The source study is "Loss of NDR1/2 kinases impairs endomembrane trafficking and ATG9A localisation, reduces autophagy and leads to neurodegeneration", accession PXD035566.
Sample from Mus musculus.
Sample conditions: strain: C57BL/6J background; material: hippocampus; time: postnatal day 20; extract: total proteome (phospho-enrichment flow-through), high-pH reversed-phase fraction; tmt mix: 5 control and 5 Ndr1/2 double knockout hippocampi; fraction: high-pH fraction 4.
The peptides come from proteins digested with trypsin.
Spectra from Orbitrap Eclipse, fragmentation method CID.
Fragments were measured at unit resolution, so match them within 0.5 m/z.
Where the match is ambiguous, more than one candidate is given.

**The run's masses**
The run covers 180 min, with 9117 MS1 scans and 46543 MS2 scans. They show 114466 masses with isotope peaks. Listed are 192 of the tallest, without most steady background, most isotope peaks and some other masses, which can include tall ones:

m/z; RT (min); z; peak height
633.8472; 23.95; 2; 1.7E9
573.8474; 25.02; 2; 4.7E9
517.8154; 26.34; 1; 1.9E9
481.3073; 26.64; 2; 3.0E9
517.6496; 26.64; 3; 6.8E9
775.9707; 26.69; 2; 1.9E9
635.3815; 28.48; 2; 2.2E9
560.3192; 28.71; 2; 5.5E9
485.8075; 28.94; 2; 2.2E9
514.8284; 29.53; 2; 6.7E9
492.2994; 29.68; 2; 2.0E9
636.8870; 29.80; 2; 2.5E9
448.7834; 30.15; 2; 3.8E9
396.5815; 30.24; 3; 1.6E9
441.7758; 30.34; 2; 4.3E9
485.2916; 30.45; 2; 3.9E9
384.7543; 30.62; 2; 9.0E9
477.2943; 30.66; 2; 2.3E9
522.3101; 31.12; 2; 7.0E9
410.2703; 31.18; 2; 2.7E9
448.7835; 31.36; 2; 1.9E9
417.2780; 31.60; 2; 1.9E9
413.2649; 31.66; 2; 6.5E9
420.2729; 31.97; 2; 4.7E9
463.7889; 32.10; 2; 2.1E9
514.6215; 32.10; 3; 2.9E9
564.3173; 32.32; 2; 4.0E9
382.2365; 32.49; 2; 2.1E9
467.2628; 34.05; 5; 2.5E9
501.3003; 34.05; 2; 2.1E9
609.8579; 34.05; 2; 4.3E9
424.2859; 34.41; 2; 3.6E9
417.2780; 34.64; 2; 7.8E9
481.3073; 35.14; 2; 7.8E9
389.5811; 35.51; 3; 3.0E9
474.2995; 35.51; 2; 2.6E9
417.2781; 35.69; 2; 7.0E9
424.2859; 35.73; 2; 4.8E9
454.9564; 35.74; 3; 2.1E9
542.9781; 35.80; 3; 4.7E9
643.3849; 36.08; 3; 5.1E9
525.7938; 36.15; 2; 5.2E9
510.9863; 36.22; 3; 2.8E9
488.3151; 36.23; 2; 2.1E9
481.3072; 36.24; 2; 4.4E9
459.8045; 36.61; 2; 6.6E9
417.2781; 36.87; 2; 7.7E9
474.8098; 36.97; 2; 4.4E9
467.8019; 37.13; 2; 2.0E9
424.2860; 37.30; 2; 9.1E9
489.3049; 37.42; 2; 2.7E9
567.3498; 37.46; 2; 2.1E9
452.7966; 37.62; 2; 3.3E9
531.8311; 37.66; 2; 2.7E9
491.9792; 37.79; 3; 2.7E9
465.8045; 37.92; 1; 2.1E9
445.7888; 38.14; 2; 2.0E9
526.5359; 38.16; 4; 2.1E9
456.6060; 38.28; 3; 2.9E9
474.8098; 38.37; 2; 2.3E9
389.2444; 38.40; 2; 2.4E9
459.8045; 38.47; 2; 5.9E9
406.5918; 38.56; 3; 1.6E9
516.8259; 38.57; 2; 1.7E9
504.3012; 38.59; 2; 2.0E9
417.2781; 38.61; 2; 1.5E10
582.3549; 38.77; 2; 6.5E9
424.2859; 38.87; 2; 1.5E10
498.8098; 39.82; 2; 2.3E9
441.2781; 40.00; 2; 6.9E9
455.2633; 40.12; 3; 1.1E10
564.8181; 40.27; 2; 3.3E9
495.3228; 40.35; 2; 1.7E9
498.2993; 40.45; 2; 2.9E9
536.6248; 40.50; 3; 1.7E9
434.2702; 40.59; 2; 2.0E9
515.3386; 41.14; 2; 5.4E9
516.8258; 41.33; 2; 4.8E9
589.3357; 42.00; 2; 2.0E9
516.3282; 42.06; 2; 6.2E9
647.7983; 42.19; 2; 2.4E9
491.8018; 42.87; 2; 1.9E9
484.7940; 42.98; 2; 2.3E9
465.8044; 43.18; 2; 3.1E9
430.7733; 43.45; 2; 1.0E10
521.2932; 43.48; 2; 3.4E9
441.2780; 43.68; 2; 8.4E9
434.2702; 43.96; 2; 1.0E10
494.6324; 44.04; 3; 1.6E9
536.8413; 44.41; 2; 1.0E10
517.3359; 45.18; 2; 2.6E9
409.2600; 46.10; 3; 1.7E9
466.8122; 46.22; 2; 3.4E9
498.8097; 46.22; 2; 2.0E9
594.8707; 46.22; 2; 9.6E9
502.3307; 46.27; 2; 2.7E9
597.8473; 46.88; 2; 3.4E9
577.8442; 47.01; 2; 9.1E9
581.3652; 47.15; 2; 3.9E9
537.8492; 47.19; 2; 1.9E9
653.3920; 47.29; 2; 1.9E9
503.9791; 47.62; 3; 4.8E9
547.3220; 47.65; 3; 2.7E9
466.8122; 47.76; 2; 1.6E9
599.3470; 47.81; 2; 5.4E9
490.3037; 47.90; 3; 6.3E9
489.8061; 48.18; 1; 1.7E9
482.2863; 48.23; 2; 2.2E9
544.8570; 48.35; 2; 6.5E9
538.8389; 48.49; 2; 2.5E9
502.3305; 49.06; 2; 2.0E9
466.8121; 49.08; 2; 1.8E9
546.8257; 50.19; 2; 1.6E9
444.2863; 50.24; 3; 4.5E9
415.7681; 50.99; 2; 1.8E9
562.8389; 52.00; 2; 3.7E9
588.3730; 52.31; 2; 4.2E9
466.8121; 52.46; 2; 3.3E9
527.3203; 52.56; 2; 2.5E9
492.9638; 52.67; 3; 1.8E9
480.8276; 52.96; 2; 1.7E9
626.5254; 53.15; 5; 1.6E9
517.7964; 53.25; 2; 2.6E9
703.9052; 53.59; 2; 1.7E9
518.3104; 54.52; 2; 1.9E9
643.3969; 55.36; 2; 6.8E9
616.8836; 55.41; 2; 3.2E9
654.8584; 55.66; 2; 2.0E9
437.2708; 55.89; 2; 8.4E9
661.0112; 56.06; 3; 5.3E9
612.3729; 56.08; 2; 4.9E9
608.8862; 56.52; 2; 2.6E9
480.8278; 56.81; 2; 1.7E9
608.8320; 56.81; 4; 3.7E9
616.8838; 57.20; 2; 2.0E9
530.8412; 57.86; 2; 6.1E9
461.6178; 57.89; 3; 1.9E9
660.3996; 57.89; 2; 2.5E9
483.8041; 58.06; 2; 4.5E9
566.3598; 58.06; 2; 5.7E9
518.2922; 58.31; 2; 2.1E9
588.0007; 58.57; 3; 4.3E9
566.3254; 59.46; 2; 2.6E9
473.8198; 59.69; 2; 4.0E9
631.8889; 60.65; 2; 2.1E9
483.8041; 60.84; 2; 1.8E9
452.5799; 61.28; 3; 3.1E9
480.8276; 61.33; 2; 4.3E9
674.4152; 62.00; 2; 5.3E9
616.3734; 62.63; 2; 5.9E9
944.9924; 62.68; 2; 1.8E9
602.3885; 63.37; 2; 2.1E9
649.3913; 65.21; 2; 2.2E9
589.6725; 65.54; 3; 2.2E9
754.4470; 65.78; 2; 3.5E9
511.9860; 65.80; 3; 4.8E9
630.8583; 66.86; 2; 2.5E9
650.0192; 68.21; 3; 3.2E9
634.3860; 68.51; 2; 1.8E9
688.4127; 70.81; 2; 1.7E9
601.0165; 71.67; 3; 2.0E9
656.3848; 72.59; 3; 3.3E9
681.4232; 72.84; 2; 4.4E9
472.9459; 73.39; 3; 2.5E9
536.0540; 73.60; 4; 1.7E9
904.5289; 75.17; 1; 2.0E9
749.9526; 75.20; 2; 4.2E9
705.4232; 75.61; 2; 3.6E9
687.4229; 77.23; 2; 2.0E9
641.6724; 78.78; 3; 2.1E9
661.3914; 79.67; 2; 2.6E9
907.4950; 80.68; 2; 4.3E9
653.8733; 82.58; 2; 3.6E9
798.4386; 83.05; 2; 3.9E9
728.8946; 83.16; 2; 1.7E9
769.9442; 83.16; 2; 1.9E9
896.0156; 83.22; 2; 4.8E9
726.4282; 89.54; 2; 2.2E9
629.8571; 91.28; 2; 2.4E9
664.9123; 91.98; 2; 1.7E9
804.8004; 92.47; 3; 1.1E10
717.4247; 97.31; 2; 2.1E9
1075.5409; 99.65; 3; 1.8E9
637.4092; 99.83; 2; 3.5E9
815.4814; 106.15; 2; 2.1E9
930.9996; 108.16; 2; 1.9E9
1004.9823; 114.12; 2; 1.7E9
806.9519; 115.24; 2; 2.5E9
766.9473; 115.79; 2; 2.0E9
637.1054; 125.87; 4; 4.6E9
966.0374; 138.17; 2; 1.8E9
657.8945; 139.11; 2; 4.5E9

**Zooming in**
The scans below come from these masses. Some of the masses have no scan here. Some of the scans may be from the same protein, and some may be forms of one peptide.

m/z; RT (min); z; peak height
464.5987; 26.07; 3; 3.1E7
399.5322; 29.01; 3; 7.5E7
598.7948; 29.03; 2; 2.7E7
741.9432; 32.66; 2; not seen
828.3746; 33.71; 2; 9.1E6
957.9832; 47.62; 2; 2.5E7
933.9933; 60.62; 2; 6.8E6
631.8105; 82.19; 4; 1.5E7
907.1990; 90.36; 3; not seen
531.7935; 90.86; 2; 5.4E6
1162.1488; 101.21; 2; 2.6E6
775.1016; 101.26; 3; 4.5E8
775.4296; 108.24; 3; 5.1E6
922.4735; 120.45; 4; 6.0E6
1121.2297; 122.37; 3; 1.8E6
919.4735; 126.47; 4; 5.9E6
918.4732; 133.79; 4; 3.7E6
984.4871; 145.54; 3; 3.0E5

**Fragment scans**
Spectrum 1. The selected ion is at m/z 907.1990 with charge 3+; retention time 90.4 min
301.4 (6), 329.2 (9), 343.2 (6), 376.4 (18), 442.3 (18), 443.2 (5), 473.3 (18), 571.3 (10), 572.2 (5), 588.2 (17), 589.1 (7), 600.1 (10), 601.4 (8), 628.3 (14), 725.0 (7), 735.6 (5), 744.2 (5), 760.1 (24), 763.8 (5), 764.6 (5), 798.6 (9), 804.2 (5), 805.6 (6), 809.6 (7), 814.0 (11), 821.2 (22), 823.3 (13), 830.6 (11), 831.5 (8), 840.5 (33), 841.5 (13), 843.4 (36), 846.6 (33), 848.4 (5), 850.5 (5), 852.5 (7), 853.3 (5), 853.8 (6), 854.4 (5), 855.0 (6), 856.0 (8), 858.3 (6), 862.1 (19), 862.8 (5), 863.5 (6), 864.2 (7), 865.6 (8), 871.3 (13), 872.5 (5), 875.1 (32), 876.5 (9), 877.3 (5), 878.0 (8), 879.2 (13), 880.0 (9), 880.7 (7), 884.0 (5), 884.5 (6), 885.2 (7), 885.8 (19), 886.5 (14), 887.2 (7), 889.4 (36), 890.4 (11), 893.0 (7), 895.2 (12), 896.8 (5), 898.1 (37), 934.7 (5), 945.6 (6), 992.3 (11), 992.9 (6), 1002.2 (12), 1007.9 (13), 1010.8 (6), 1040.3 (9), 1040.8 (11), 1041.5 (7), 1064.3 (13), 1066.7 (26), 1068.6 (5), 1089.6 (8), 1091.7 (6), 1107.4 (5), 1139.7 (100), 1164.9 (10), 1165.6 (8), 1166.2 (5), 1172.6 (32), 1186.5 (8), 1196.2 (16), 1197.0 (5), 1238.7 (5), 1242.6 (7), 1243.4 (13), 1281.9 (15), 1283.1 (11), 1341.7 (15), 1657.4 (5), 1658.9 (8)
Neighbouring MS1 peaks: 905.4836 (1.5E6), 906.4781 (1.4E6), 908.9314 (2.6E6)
Putative peptide: (+229.16)-VIPPAGQTEEAK(+229.16)PILEPDK(+229.16) (99%)
Assignments: 301.4: a1, 329.2: b1, 376.4: y1, 442.3: b2, 443.2: b2+i, 473.3: y2-H2O, 571.3: y3-NH3, 588.2: y3, 589.1: y3+i, 760.1: y17(3+), 764.6: b6, 830.6: y5, 840.5: b12(2+), 864.2: y11(2+), 889.4: b13(2+), 945.6: b14(2+), 1002.2: b15(2+), 1040.8: y7, 1066.7: b16(2+), 1139.7: y17(2+), 1172.6: b18(2+), 1196.2: y18(2+)

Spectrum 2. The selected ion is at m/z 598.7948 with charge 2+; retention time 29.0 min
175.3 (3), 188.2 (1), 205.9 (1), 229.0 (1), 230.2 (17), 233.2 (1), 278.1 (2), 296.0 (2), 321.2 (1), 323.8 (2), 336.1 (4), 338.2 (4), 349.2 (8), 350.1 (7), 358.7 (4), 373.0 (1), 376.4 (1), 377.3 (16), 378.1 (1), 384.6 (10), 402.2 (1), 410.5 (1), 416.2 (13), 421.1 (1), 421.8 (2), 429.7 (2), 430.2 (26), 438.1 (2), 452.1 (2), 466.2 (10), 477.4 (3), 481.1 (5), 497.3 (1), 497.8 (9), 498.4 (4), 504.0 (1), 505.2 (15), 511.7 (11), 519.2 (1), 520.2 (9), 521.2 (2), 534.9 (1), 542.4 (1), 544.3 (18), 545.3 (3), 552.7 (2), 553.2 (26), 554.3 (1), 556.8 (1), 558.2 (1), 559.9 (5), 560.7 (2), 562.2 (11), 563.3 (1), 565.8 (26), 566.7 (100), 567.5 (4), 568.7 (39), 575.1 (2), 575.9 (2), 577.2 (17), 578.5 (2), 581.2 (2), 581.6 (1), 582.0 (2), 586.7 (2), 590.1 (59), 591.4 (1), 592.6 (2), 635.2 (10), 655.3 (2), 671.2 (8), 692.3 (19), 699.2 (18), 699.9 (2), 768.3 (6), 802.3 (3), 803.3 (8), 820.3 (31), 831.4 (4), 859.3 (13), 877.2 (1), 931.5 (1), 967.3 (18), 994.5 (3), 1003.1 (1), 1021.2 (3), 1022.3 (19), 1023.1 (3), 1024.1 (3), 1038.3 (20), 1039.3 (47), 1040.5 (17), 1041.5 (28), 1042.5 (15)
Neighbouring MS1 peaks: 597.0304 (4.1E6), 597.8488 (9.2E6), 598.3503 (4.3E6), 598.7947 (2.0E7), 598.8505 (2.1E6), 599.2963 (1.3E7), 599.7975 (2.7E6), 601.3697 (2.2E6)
Putative peptide: (+229.16)-FQGHC(+57.02)YR (99%)
Assignments: 175.3: y1, 338.2: y2, 349.2: a1, 377.3: b1, 378.1: b1+i, 430.2: b5(2+), 477.4: a2, 481.1: y3-NH3, 505.2: b2, 511.7: b6(2+), 544.3: b3-H2O, 562.2: b3, 563.3: b3+i, 590.1: prec-H2O(2+), 635.2: y4, 692.3: y5, 699.2: b4, 802.3: y6-H2O, 803.3: y6-NH3, 820.3: y6, 831.4: a5, 859.3: b5, 994.5: a6, 1022.3: b6, 1023.1: b6+i

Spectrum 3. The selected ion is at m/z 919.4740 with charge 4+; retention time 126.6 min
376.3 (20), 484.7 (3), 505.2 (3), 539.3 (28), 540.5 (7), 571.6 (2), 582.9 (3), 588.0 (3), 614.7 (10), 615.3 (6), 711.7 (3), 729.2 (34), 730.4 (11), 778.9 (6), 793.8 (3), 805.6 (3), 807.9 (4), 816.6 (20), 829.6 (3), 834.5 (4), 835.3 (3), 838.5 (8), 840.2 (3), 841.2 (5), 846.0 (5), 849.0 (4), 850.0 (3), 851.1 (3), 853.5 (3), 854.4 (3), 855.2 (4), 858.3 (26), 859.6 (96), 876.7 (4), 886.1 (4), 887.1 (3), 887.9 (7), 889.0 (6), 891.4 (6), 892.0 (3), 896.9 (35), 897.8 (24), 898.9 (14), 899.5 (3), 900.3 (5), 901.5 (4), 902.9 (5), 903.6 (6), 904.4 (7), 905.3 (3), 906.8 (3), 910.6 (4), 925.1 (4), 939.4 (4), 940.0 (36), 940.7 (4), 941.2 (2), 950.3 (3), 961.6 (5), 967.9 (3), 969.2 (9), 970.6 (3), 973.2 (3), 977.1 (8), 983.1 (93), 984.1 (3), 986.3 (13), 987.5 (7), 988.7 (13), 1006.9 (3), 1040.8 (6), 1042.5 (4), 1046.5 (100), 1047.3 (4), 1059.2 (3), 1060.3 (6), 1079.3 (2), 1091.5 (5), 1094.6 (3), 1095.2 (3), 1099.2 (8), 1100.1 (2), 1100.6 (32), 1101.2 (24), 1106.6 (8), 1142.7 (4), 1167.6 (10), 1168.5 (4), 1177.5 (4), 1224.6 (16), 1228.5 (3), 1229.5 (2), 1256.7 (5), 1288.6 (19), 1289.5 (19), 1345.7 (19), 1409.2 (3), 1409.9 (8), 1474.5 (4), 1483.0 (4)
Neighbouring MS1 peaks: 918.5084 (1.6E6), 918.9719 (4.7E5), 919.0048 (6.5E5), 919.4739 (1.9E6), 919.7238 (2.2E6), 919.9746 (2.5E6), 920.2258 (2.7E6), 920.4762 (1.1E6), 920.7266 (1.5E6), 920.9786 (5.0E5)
Putative peptide: (+229.16)-LRPEM(+15.99)LQDLRENTEFSELELQEW(+3.99)YK(+229.16) (80%) or (+229.16)-LRP(+15.99)EMLQDLRENTEFSELELQEW(+3.99)YK(+229.16) (10%)
These differ only in where the modification sits.
Assignments (top candidate): 376.3: y1, 539.3: y2, 540.5: y2+i, 729.2: y3, 730.4: y3+i, 816.6: y17(3+) or b18(3+), 858.3: y4, 859.6: b19(3+), 940.0: b21(3+), 967.9: y13(2+), 983.1: b22(3+), 986.3: y5, 987.5: y5+i, 1046.5: b23(3+), 1100.6: b24(3+), 1167.6: y16(2+) or b17(2+), 1224.6: y17(2+) or b18(2+), 1288.6: b19(2+), 1345.7: y19(2+), 1409.2: b21(2+)

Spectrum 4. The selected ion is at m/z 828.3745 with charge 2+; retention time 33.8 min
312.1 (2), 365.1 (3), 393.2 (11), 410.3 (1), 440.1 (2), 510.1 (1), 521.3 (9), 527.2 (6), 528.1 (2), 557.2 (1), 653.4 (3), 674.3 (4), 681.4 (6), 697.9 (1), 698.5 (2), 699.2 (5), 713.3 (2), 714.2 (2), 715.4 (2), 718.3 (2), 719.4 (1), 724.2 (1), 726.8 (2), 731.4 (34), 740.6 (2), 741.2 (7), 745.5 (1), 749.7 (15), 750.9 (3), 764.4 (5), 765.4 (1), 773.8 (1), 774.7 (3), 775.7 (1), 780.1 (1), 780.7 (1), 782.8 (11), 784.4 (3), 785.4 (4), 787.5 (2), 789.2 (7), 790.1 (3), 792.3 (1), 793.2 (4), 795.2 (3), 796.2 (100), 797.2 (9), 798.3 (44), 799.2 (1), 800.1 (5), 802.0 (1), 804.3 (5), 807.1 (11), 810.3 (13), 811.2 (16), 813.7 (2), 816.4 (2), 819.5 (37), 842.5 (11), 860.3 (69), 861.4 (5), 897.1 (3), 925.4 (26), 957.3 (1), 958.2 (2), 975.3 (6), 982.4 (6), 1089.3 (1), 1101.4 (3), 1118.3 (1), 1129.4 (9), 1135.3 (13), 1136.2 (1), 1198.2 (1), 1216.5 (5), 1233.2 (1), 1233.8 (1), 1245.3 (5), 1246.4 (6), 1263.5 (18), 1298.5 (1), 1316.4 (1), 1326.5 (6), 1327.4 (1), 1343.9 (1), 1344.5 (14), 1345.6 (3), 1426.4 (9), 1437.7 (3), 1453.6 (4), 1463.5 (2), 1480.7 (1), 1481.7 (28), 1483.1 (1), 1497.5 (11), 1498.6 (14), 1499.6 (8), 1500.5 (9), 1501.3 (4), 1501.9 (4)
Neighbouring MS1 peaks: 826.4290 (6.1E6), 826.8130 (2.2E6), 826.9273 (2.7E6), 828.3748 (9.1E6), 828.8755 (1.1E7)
Putative peptide: (+229.16)-YQC(+57.02)DEGFSQHR (99%)
Assignments: 312.1: y2, 365.1: a1, 393.2: b1, 521.3: b2, 527.2: y4, 528.1: y4+i, 674.3: y5, 681.4: b3, 731.4: y6, 796.2: b4, 797.2: b4+i, 819.5: prec-H2O(2+), 860.3: y7, 861.4: y7+i, 925.4: b5, 975.3: y8, 982.4: b6, 1101.4: a7, 1129.4: b7, 1135.3: y9, 1136.2: y9+i, 1216.5: b8, 1246.4: y10-NH3, 1263.5: y10, 1326.5: b9-H2O, 1344.5: b9, 1345.6: b9+i, 1453.6: a10, 1481.7: b10

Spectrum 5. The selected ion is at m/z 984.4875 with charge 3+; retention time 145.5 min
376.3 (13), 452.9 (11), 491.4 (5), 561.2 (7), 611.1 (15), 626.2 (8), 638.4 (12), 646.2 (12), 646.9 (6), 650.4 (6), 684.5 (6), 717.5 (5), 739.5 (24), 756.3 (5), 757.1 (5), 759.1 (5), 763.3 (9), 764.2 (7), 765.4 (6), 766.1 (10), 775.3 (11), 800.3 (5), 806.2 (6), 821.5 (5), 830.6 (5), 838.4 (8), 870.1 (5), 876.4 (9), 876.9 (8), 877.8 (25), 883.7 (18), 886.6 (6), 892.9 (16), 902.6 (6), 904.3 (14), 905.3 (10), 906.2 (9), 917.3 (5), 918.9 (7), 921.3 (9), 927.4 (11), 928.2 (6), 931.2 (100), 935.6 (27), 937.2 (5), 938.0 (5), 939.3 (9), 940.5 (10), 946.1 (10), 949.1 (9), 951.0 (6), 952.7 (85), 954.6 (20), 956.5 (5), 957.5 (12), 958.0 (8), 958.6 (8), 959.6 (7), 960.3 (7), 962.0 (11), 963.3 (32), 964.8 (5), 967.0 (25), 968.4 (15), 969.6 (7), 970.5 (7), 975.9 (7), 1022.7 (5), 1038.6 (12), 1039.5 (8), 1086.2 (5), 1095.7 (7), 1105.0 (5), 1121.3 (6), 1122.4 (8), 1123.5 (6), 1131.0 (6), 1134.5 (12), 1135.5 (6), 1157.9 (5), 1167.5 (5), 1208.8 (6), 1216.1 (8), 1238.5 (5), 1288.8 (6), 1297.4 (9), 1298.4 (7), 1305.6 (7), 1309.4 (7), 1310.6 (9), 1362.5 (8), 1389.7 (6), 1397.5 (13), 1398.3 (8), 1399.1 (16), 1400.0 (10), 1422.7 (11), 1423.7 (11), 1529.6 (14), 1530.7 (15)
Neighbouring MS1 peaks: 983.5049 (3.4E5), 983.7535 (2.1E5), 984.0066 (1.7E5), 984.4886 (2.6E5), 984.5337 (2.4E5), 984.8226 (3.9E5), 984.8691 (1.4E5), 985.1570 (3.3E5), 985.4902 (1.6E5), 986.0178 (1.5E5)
Putative peptide: (+229.16)-EYGIALPC(+57.02)LLDADRYFC(+57.02)EC(+57.02)K(+229.16) (90%)
Assignments: 376.3: y1, 561.2: b3-H2O, 739.5: y9(2+), 763.3: b5, 876.4: b6, 1038.6: y14(2+), 1208.8: b18(2+), 1297.4: y19(2+), 1389.7: y8-NH3

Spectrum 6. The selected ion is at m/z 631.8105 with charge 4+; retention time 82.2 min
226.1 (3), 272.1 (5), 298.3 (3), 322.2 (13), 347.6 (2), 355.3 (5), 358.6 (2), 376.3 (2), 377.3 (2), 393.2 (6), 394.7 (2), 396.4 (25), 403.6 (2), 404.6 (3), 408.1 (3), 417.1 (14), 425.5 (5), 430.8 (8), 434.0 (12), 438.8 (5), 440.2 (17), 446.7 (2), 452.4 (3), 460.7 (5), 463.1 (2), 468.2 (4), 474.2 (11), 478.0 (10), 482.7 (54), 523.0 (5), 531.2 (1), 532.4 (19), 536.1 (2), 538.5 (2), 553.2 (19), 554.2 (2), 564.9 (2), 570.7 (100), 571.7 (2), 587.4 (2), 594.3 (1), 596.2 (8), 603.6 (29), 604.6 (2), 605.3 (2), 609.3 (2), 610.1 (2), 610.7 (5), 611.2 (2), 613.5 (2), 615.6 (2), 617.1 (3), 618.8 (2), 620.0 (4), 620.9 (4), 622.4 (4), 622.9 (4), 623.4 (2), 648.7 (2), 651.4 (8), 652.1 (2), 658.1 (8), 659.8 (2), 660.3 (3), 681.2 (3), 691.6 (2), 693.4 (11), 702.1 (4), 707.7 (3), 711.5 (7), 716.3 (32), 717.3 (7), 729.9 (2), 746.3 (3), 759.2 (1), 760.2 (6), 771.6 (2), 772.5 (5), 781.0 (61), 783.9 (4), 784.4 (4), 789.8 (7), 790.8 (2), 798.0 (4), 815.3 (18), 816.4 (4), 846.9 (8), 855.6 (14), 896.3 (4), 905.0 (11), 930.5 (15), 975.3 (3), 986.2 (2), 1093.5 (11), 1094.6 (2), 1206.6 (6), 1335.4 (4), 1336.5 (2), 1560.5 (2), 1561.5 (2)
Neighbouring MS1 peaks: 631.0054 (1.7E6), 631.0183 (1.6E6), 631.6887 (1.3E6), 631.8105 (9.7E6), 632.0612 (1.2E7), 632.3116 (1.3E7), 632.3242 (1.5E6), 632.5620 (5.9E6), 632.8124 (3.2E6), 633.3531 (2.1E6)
Putative peptide: (+229.16)-SYGRRDPQELYDVYC(+57.02)FAR (99%)
Assignments: 393.2: y3, 478.0: b10(3+), 482.7: b6(2+), 532.4: b11(3+), 553.2: y4, 554.2: y4+i, 570.7: b12(3+), 603.6: y9(2+) or b13(3+), 658.1: b14(3+), 693.4: b4, 716.3: y5, 717.3: y5+i, 781.0: y12(2+), 798.0: b11(2+), 815.3: y6, 816.4: y6+i, 855.6: b12(2+), 905.0: b13(2+), 930.5: y7, 1093.5: y8, 1094.6: y8+i, 1206.6: y9, 1335.4: y10, 1336.5: y10+i

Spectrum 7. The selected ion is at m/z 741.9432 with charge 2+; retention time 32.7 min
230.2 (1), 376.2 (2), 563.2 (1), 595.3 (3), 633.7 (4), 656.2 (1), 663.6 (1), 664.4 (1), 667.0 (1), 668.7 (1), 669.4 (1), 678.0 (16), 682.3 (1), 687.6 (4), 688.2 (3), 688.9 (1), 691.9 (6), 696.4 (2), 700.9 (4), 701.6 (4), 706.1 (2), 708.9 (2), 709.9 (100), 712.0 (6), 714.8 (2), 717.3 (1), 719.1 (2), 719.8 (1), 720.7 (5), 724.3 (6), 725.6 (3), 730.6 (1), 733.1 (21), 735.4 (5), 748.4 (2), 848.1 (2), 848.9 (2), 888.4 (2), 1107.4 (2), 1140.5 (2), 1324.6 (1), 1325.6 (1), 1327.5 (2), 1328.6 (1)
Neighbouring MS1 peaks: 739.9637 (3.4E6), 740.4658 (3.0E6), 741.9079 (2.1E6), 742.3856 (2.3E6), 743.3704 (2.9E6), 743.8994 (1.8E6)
Putative peptide: (+229.16)-IHDENLRK(+229.16) (90%)
Assignments: 376.2: y1, 595.3: b3, 724.3: b4, 733.1: prec-H2O(2+), 888.4: y5

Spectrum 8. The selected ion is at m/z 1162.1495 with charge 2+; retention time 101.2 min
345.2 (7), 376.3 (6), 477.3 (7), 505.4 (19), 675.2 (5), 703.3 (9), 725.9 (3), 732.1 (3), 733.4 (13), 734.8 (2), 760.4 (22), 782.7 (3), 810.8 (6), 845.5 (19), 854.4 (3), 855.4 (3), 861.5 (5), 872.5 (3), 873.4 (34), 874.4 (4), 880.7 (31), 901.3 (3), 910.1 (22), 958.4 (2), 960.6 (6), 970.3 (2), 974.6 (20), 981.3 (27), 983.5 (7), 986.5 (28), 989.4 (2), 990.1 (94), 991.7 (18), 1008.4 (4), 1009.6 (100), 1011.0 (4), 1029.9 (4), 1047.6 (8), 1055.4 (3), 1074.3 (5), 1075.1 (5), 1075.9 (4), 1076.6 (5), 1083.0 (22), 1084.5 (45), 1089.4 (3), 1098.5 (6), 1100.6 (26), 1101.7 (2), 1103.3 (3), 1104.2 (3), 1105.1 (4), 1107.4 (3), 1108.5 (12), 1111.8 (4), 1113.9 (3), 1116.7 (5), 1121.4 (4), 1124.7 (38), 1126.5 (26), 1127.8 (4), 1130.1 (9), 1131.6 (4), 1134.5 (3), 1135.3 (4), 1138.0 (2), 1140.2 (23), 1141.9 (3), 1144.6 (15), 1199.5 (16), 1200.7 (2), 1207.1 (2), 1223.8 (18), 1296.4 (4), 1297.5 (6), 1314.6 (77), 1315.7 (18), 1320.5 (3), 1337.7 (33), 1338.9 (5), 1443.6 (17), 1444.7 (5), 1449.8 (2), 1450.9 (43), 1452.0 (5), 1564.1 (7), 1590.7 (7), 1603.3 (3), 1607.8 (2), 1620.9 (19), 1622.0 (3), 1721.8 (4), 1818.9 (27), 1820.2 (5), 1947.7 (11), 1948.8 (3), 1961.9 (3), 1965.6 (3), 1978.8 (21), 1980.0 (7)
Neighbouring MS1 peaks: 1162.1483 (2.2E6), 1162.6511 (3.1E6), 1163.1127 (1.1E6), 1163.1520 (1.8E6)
Putative peptide: (+229.16)-DC(+57.02)PTGILNVDEFK(+229.16)K(+229.16) (99%)
Assignments: 345.2: b1, 376.3: y1, 477.3: a2, 505.4: b2, 703.3: b4, 725.9: y8(2+), 733.4: y2, 760.4: b5, 845.5: a6, 861.5: y11(2+), 873.4: b6, 874.4: b6+i, 880.7: y3, 910.1: y12(2+), 974.6: b13(2+), 986.5: b7, 990.1: y13(2+), 991.7: y4-H2O, 1009.6: y4, 1100.6: b8, 1101.7: b8+i, 1124.7: y5, 1199.5: b9, 1223.8: y6, 1314.6: b10, 1315.7: b10+i, 1337.7: y7, 1338.9: y7+i, 1443.6: b11, 1444.7: b11+i, 1450.9: y8, 1452.0: y8+i, 1564.1: y9, 1590.7: b12, 1620.9: y10, 1622.0: y10+i, 1818.9: y12

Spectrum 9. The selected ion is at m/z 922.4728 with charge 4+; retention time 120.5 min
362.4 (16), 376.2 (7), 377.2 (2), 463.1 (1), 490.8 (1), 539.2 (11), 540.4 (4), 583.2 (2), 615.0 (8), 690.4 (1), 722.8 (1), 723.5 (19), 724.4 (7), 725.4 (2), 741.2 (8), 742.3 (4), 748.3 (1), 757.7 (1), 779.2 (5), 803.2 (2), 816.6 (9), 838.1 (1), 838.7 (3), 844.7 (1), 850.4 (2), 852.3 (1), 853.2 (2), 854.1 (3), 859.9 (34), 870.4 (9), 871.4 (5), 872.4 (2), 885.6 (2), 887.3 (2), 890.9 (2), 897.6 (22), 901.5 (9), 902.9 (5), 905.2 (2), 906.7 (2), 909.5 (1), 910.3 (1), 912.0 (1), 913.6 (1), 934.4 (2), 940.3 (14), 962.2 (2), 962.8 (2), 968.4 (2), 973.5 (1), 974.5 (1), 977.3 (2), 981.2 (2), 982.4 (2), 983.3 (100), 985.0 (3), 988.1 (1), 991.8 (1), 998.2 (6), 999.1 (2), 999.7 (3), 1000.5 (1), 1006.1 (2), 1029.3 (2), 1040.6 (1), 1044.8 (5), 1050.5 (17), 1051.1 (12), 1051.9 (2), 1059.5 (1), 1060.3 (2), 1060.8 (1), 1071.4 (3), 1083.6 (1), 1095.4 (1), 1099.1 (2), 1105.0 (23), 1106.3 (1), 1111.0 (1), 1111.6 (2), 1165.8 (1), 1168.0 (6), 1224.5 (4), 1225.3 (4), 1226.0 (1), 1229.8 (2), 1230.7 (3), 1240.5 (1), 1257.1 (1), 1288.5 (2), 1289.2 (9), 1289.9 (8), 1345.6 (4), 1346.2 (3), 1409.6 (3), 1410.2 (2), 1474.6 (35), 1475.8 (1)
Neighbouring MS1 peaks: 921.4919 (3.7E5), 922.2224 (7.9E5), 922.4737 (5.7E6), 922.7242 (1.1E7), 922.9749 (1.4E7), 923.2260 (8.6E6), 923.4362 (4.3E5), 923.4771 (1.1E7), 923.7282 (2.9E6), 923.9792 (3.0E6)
Putative peptide: (+229.16)-LRPEM(+15.99)LQDLRENTEFSELELQEW(+15.99)YK(+229.16) (70%)
Assignments: 376.2: y1, 377.2: y1+i, 539.2: y2, 540.4: y2+i, 723.5: y3-H2O, 741.2: y3, 742.3: y3+i, 816.6: b18(3+), 859.9: b19(3+), 870.4: y4, 871.4: y4+i, 872.4: b5, 901.5: y19(3+), 968.4: b6-NH3, 983.3: b22(3+), 1050.5: b15-H2O(2+) or b23(3+)

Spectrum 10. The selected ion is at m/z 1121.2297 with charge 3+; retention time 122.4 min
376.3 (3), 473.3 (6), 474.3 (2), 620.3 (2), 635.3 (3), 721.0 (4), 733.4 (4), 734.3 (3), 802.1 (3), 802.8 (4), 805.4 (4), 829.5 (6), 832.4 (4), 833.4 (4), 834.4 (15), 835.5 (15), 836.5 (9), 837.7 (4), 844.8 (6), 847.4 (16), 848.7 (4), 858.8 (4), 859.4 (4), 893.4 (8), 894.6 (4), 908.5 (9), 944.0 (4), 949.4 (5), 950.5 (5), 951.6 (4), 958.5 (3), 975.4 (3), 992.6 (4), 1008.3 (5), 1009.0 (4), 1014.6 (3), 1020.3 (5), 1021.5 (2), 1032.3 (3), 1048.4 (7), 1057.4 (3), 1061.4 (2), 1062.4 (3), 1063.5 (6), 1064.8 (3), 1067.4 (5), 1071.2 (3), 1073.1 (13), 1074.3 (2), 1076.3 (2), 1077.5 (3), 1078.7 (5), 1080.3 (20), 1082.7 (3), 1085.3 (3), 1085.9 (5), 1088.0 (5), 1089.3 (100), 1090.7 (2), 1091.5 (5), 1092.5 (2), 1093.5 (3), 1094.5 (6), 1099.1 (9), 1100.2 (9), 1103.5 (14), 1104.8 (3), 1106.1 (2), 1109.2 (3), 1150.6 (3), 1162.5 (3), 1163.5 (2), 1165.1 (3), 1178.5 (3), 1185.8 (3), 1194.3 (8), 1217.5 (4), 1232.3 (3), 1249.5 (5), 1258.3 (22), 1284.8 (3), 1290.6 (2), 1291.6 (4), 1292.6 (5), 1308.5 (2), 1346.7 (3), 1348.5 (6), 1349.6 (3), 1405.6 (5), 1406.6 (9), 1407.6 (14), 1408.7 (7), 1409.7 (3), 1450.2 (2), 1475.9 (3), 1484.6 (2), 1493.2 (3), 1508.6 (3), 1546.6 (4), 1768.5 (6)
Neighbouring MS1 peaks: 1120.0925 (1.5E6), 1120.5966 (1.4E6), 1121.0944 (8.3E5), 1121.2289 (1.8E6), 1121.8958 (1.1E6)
Putative peptide: (+229.16)-FGELEGWAPSHYLVAEENQQPDTASK(+229.16) (98%)
Assignments: 376.3: y1, 635.3: y4, 805.4: b5, 834.4: a6 or y20(3+), 847.4: y6, 908.5: b14(2+), 944.0: b15(2+), 975.4: y7, 1048.4: b7, 1073.1: b17(2+), 1103.5: y8, 1217.5: y9, 1258.3: b20(2+), 1346.7: y10, 1406.6: b23-NH3(2+), 1450.2: b24(2+), 1493.2: y25(2+), 1546.6: y12

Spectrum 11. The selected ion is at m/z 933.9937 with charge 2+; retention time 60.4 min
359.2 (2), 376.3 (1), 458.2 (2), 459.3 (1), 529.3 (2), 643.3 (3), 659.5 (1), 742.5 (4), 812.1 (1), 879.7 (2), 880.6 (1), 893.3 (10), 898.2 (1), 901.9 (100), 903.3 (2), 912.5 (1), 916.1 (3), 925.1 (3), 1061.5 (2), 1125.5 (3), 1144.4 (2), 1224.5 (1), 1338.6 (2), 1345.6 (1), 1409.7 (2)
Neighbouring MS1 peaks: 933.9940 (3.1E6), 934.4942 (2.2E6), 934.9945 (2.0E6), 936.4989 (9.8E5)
Putative peptide: (+229.16)-EVANVC(+57.02)NQSLM(+15.99)K(+229.16) (90%)
Assignments: 458.2: b2, 529.3: b3, 643.3: b4, 742.5: b5, 925.1: prec-H2O(2+), 1125.5: y7

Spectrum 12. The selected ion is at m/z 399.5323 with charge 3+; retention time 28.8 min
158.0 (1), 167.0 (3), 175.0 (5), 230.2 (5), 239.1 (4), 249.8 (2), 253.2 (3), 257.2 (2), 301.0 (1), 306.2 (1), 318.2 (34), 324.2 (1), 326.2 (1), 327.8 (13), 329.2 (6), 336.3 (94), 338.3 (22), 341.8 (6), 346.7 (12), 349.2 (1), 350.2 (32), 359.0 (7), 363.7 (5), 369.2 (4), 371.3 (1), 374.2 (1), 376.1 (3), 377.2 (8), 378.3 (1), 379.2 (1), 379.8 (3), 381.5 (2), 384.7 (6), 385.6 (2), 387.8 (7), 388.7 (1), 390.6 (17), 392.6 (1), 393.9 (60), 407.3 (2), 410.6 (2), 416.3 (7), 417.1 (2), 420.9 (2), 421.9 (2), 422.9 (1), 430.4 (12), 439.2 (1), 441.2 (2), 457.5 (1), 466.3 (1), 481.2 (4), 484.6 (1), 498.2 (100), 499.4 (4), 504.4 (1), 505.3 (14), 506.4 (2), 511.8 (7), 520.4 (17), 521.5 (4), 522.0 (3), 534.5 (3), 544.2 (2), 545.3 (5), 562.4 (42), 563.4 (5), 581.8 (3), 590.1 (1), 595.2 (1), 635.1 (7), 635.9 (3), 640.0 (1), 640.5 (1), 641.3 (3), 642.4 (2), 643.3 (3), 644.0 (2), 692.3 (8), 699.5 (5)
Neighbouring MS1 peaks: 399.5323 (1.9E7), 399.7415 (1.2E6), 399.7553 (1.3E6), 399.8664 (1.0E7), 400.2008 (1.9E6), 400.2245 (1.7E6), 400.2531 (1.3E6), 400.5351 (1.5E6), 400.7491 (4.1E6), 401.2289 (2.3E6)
Same neutral mass as scan 2, at another charge and at about the same time. The peaks in common include scan 2's b1, b2, b3, b4, b5(2+), b6(2+), y2 and y5.
Putative peptide: (+229.16)-FQGHC(+57.02)YR (99%)
Assignments: 318.2: y4(2+), 338.3: y2, 346.7: y5(2+), 350.2: b4(2+), 377.2: b1, 378.3: b1+i, 393.9: prec-H2O(3+), 430.4: b5(2+), 481.2: y3-NH3, 498.2: y3, 499.4: y3+i, 505.3: b2, 506.4: b2+i, 511.8: b6(2+), 545.3: b3-NH3, 562.4: b3, 563.4: b3+i, 692.3: y5, 699.5: b4

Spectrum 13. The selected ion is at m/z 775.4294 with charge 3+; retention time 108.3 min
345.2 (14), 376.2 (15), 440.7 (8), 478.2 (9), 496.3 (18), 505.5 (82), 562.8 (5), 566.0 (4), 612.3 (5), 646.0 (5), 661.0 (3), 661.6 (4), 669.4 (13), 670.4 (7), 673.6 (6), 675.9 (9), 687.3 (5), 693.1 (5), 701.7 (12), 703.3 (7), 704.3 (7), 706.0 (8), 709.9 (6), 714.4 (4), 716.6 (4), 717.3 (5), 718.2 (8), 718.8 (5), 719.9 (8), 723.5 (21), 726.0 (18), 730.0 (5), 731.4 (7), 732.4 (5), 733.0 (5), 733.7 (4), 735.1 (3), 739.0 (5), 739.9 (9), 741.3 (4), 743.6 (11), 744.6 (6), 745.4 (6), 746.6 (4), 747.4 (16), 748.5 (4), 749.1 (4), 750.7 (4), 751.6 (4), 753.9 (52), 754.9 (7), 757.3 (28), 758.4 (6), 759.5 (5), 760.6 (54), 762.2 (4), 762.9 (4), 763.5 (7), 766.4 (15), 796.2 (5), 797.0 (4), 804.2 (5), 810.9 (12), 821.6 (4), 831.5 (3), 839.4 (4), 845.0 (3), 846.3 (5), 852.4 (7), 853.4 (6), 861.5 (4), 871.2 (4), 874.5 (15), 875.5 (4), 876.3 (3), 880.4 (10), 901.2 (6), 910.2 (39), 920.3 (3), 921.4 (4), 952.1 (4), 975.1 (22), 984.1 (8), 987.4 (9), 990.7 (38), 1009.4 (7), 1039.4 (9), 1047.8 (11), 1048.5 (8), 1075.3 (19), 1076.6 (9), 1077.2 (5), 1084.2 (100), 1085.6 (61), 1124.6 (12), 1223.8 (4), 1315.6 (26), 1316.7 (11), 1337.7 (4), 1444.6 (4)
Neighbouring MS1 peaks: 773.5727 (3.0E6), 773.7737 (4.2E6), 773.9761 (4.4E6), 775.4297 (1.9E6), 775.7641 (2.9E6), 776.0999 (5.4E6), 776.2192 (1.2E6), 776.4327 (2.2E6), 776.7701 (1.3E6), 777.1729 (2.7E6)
Putative peptide: no confident match

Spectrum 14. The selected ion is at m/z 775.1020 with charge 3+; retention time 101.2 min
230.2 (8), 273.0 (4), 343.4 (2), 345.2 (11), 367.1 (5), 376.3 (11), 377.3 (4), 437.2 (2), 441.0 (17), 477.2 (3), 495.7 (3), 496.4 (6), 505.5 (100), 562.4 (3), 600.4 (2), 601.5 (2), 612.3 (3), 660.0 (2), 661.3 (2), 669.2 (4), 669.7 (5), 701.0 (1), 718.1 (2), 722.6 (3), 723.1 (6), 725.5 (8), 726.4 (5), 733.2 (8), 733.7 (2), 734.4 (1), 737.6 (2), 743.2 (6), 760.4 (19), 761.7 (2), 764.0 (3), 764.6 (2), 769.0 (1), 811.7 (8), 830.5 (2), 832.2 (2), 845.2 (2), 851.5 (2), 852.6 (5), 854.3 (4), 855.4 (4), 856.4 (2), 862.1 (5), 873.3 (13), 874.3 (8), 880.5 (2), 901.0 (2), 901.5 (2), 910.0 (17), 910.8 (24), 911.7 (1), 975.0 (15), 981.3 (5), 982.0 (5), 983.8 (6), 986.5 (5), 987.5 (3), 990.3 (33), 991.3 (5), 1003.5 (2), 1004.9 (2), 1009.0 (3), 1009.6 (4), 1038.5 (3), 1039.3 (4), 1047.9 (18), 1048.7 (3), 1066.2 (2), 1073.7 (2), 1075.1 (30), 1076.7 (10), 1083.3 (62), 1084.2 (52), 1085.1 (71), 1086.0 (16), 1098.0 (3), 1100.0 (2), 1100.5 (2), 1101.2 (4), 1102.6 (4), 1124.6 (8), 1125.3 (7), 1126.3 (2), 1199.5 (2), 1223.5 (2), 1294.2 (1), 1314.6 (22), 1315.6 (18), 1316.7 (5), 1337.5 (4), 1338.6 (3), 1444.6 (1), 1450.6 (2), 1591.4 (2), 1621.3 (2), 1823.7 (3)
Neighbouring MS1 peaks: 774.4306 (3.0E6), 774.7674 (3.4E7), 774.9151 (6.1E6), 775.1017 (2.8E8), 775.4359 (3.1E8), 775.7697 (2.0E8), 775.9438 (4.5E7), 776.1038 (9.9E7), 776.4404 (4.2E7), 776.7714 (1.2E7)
Same neutral mass as scan 8, at another charge and at about the same time. The peaks in common include scan 8's b13(2+), y1, y2, y3, y4, y5, y12(2+) and y13(2+).
Putative peptide: (+229.16)-DC(+57.02)PTGILNVDEFK(+229.16)K(+229.16) (99%)
Assignments: 345.2: b1, 376.3: y1, 377.3: y1+i, 441.0: y3(2+), 477.2: a2, 505.5: y4(2+) or b2, 600.4: b9(2+), 612.3: y6(2+), 722.6: b11(2+), 733.7: y2, 760.4: b5, 855.4: b6-H2O, 856.4: b6-H2O+i, 873.3: b6, 874.3: b6+i, 880.5: y3, 910.0: y12(2+), 975.0: b13(2+), 986.5: b7, 987.5: b7+i, 990.3: y13(2+), 1009.6: y4, 1100.5: b8, 1124.6: y5, 1314.6: b10, 1315.6: b10+i

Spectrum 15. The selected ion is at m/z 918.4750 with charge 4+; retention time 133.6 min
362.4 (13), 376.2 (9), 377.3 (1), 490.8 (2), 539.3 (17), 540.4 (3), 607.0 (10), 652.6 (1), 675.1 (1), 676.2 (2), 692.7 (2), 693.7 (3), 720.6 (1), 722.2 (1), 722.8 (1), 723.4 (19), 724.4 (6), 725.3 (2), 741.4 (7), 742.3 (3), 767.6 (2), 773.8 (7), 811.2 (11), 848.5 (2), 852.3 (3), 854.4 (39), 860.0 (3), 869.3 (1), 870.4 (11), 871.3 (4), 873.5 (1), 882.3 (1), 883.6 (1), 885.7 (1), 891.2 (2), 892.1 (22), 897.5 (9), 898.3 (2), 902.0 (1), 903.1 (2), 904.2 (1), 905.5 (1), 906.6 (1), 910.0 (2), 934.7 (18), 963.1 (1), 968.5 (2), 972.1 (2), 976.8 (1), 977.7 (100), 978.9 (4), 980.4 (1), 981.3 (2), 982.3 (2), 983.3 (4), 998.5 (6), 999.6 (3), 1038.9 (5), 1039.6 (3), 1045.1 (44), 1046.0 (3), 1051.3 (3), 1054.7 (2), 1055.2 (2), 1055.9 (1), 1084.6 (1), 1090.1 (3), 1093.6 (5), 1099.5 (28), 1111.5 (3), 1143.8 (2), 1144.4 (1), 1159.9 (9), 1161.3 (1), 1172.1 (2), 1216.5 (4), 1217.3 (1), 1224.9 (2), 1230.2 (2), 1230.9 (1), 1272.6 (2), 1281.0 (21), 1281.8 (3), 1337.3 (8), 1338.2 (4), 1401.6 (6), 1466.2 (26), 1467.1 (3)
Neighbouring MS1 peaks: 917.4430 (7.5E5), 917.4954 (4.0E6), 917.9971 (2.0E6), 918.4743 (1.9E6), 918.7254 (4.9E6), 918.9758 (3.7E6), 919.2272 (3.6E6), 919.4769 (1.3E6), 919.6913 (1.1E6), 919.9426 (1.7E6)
Putative peptide: (+229.16)-LRPEMLQDLRENTEFSELELQEW(+15.99)YK(+229.16) (75%)
Assignments: 376.2: y1, 377.3: y1+i, 539.3: y2, 540.4: y2+i, 607.0: b8(2+), 723.4: y3-H2O, 741.4: y3, 742.3: y3+i, 811.2: b18(3+), 854.4: b19(3+), 870.4: y4, 871.3: y4+i, 892.1: b20(3+), 934.7: b21(3+), 977.7: b22(3+) or b14(2+), 998.5: y5, 999.6: y5+i, 1045.1: b23(3+), 1093.6: y6-H2O, 1099.5: b24(3+), 1111.5: y6, 1159.9: b17(2+), 1230.2: y17(2+), 1281.0: b19(2+), 1337.3: b20(2+), 1466.2: b22(2+)

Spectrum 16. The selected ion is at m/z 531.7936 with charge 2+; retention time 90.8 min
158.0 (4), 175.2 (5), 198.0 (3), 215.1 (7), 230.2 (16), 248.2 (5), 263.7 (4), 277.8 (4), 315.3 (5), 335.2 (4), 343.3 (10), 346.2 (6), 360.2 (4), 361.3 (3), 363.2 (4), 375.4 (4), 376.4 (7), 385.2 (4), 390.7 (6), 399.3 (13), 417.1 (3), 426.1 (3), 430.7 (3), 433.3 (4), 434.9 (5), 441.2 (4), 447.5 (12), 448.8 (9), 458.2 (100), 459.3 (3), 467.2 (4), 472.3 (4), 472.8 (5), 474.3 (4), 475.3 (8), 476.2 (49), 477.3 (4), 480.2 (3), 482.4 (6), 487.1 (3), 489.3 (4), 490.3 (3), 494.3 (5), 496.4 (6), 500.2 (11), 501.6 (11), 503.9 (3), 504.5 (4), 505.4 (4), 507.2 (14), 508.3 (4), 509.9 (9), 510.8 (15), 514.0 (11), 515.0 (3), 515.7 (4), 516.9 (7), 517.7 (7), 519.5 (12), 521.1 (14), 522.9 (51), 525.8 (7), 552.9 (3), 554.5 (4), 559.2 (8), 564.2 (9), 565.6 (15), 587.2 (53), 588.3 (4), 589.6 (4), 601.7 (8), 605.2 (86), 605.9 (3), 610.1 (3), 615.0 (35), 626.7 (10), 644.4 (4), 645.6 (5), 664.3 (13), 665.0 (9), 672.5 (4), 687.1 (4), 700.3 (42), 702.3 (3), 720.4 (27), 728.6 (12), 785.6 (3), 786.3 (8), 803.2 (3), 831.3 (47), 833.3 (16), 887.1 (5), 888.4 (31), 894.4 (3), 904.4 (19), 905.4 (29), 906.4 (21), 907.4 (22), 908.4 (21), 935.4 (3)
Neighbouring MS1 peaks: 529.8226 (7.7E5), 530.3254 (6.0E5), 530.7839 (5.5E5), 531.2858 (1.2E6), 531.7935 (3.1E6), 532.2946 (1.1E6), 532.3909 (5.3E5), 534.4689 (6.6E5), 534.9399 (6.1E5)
Putative peptide: (+229.16)-LDELMGR (99%)
Assignments: 158.0: y1-NH3, 175.2: y1, 215.1: y2-NH3, 315.3: a1, 343.3: b1, 363.2: y3, 458.2: b2, 459.3: b2+i, 476.2: y4, 477.3: y4+i, 522.9: prec-H2O(2+), 559.2: a3, 587.2: b3, 605.2: y5, 700.3: b4, 702.3: y6-H2O, 720.4: y6, 831.3: b5, 888.4: b6

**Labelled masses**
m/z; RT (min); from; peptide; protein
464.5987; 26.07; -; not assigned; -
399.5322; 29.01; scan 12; (+229.16)-FQGHC(+57.02)YR; Ncan (or a close relative)
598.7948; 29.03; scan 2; (+229.16)-FQGHC(+57.02)YR; Ncan (or a close relative)
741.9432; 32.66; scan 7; (+229.16)-IHDENLRK(+229.16); Luc7l3
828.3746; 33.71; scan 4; (+229.16)-YQC(+57.02)DEGFSQHR; Ncan
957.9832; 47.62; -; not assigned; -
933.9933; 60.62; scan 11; (+229.16)-EVANVC(+57.02)NQSLM(+15.99)K(+229.16); Vac14
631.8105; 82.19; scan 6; (+229.16)-SYGRRDPQELYDVYC(+57.02)FAR; Ncan
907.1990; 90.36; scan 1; (+229.16)-VIPPAGQTEEAK(+229.16)PILEPDK(+229.16); Hyou1
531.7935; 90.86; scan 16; (+229.16)-LDELMGR; Luc7l3
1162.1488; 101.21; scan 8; (+229.16)-DC(+57.02)PTGILNVDEFK(+229.16)K(+229.16); Hpca
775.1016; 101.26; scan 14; (+229.16)-DC(+57.02)PTGILNVDEFK(+229.16)K(+229.16); Hpca
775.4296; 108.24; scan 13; not assigned; -
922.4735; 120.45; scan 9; (+229.16)-LRPEM(+15.99)LQDLRENTEFSELELQEW(+15.99)YK(+229.16) (uncertain); Hpca, if the peptide is right
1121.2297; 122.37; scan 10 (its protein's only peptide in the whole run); (+229.16)-FGELEGWAPSHYLVAEENQQPDTASK(+229.16); Sh3pxd2a (rests on one peptide)
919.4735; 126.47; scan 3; (+229.16)-LRPEM(+15.99)LQDLRENTEFSELELQEW(+3.99)YK(+229.16) (site uncertain); Hpca
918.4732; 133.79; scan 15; (+229.16)-LRPEMLQDLRENTEFSELELQEW(+15.99)YK(+229.16) (uncertain); Hpca, if the peptide is right
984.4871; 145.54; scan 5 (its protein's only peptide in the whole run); (+229.16)-EYGIALPC(+57.02)LLDADRYFC(+57.02)EC(+57.02)K(+229.16); Nub1 (rests on one peptide)

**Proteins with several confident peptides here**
- Scans 2, 4, 6 and 12: 3 peptides of Neurocan core protein (Ncan, P55066). These scans cover residues 238-255, 1047-1053 and 1194-1204 of its 1268 residues. 1 of the peptides could also come from a close relative.
- Scans 3, 8 and 14: 2 peptides of Neuron-specific calcium-binding protein hippocalcin (Hpca, P84075). These scans cover residues 8-32 and 37-50 of its 193 residues. Scans 9 and 15 may belong here too.
- Scans 7 and 16: 2 peptides of Luc7-like protein 3 (Luc7l3, Q5SUF2). These scans cover residues 8-14 and 61-68 of its 432 residues.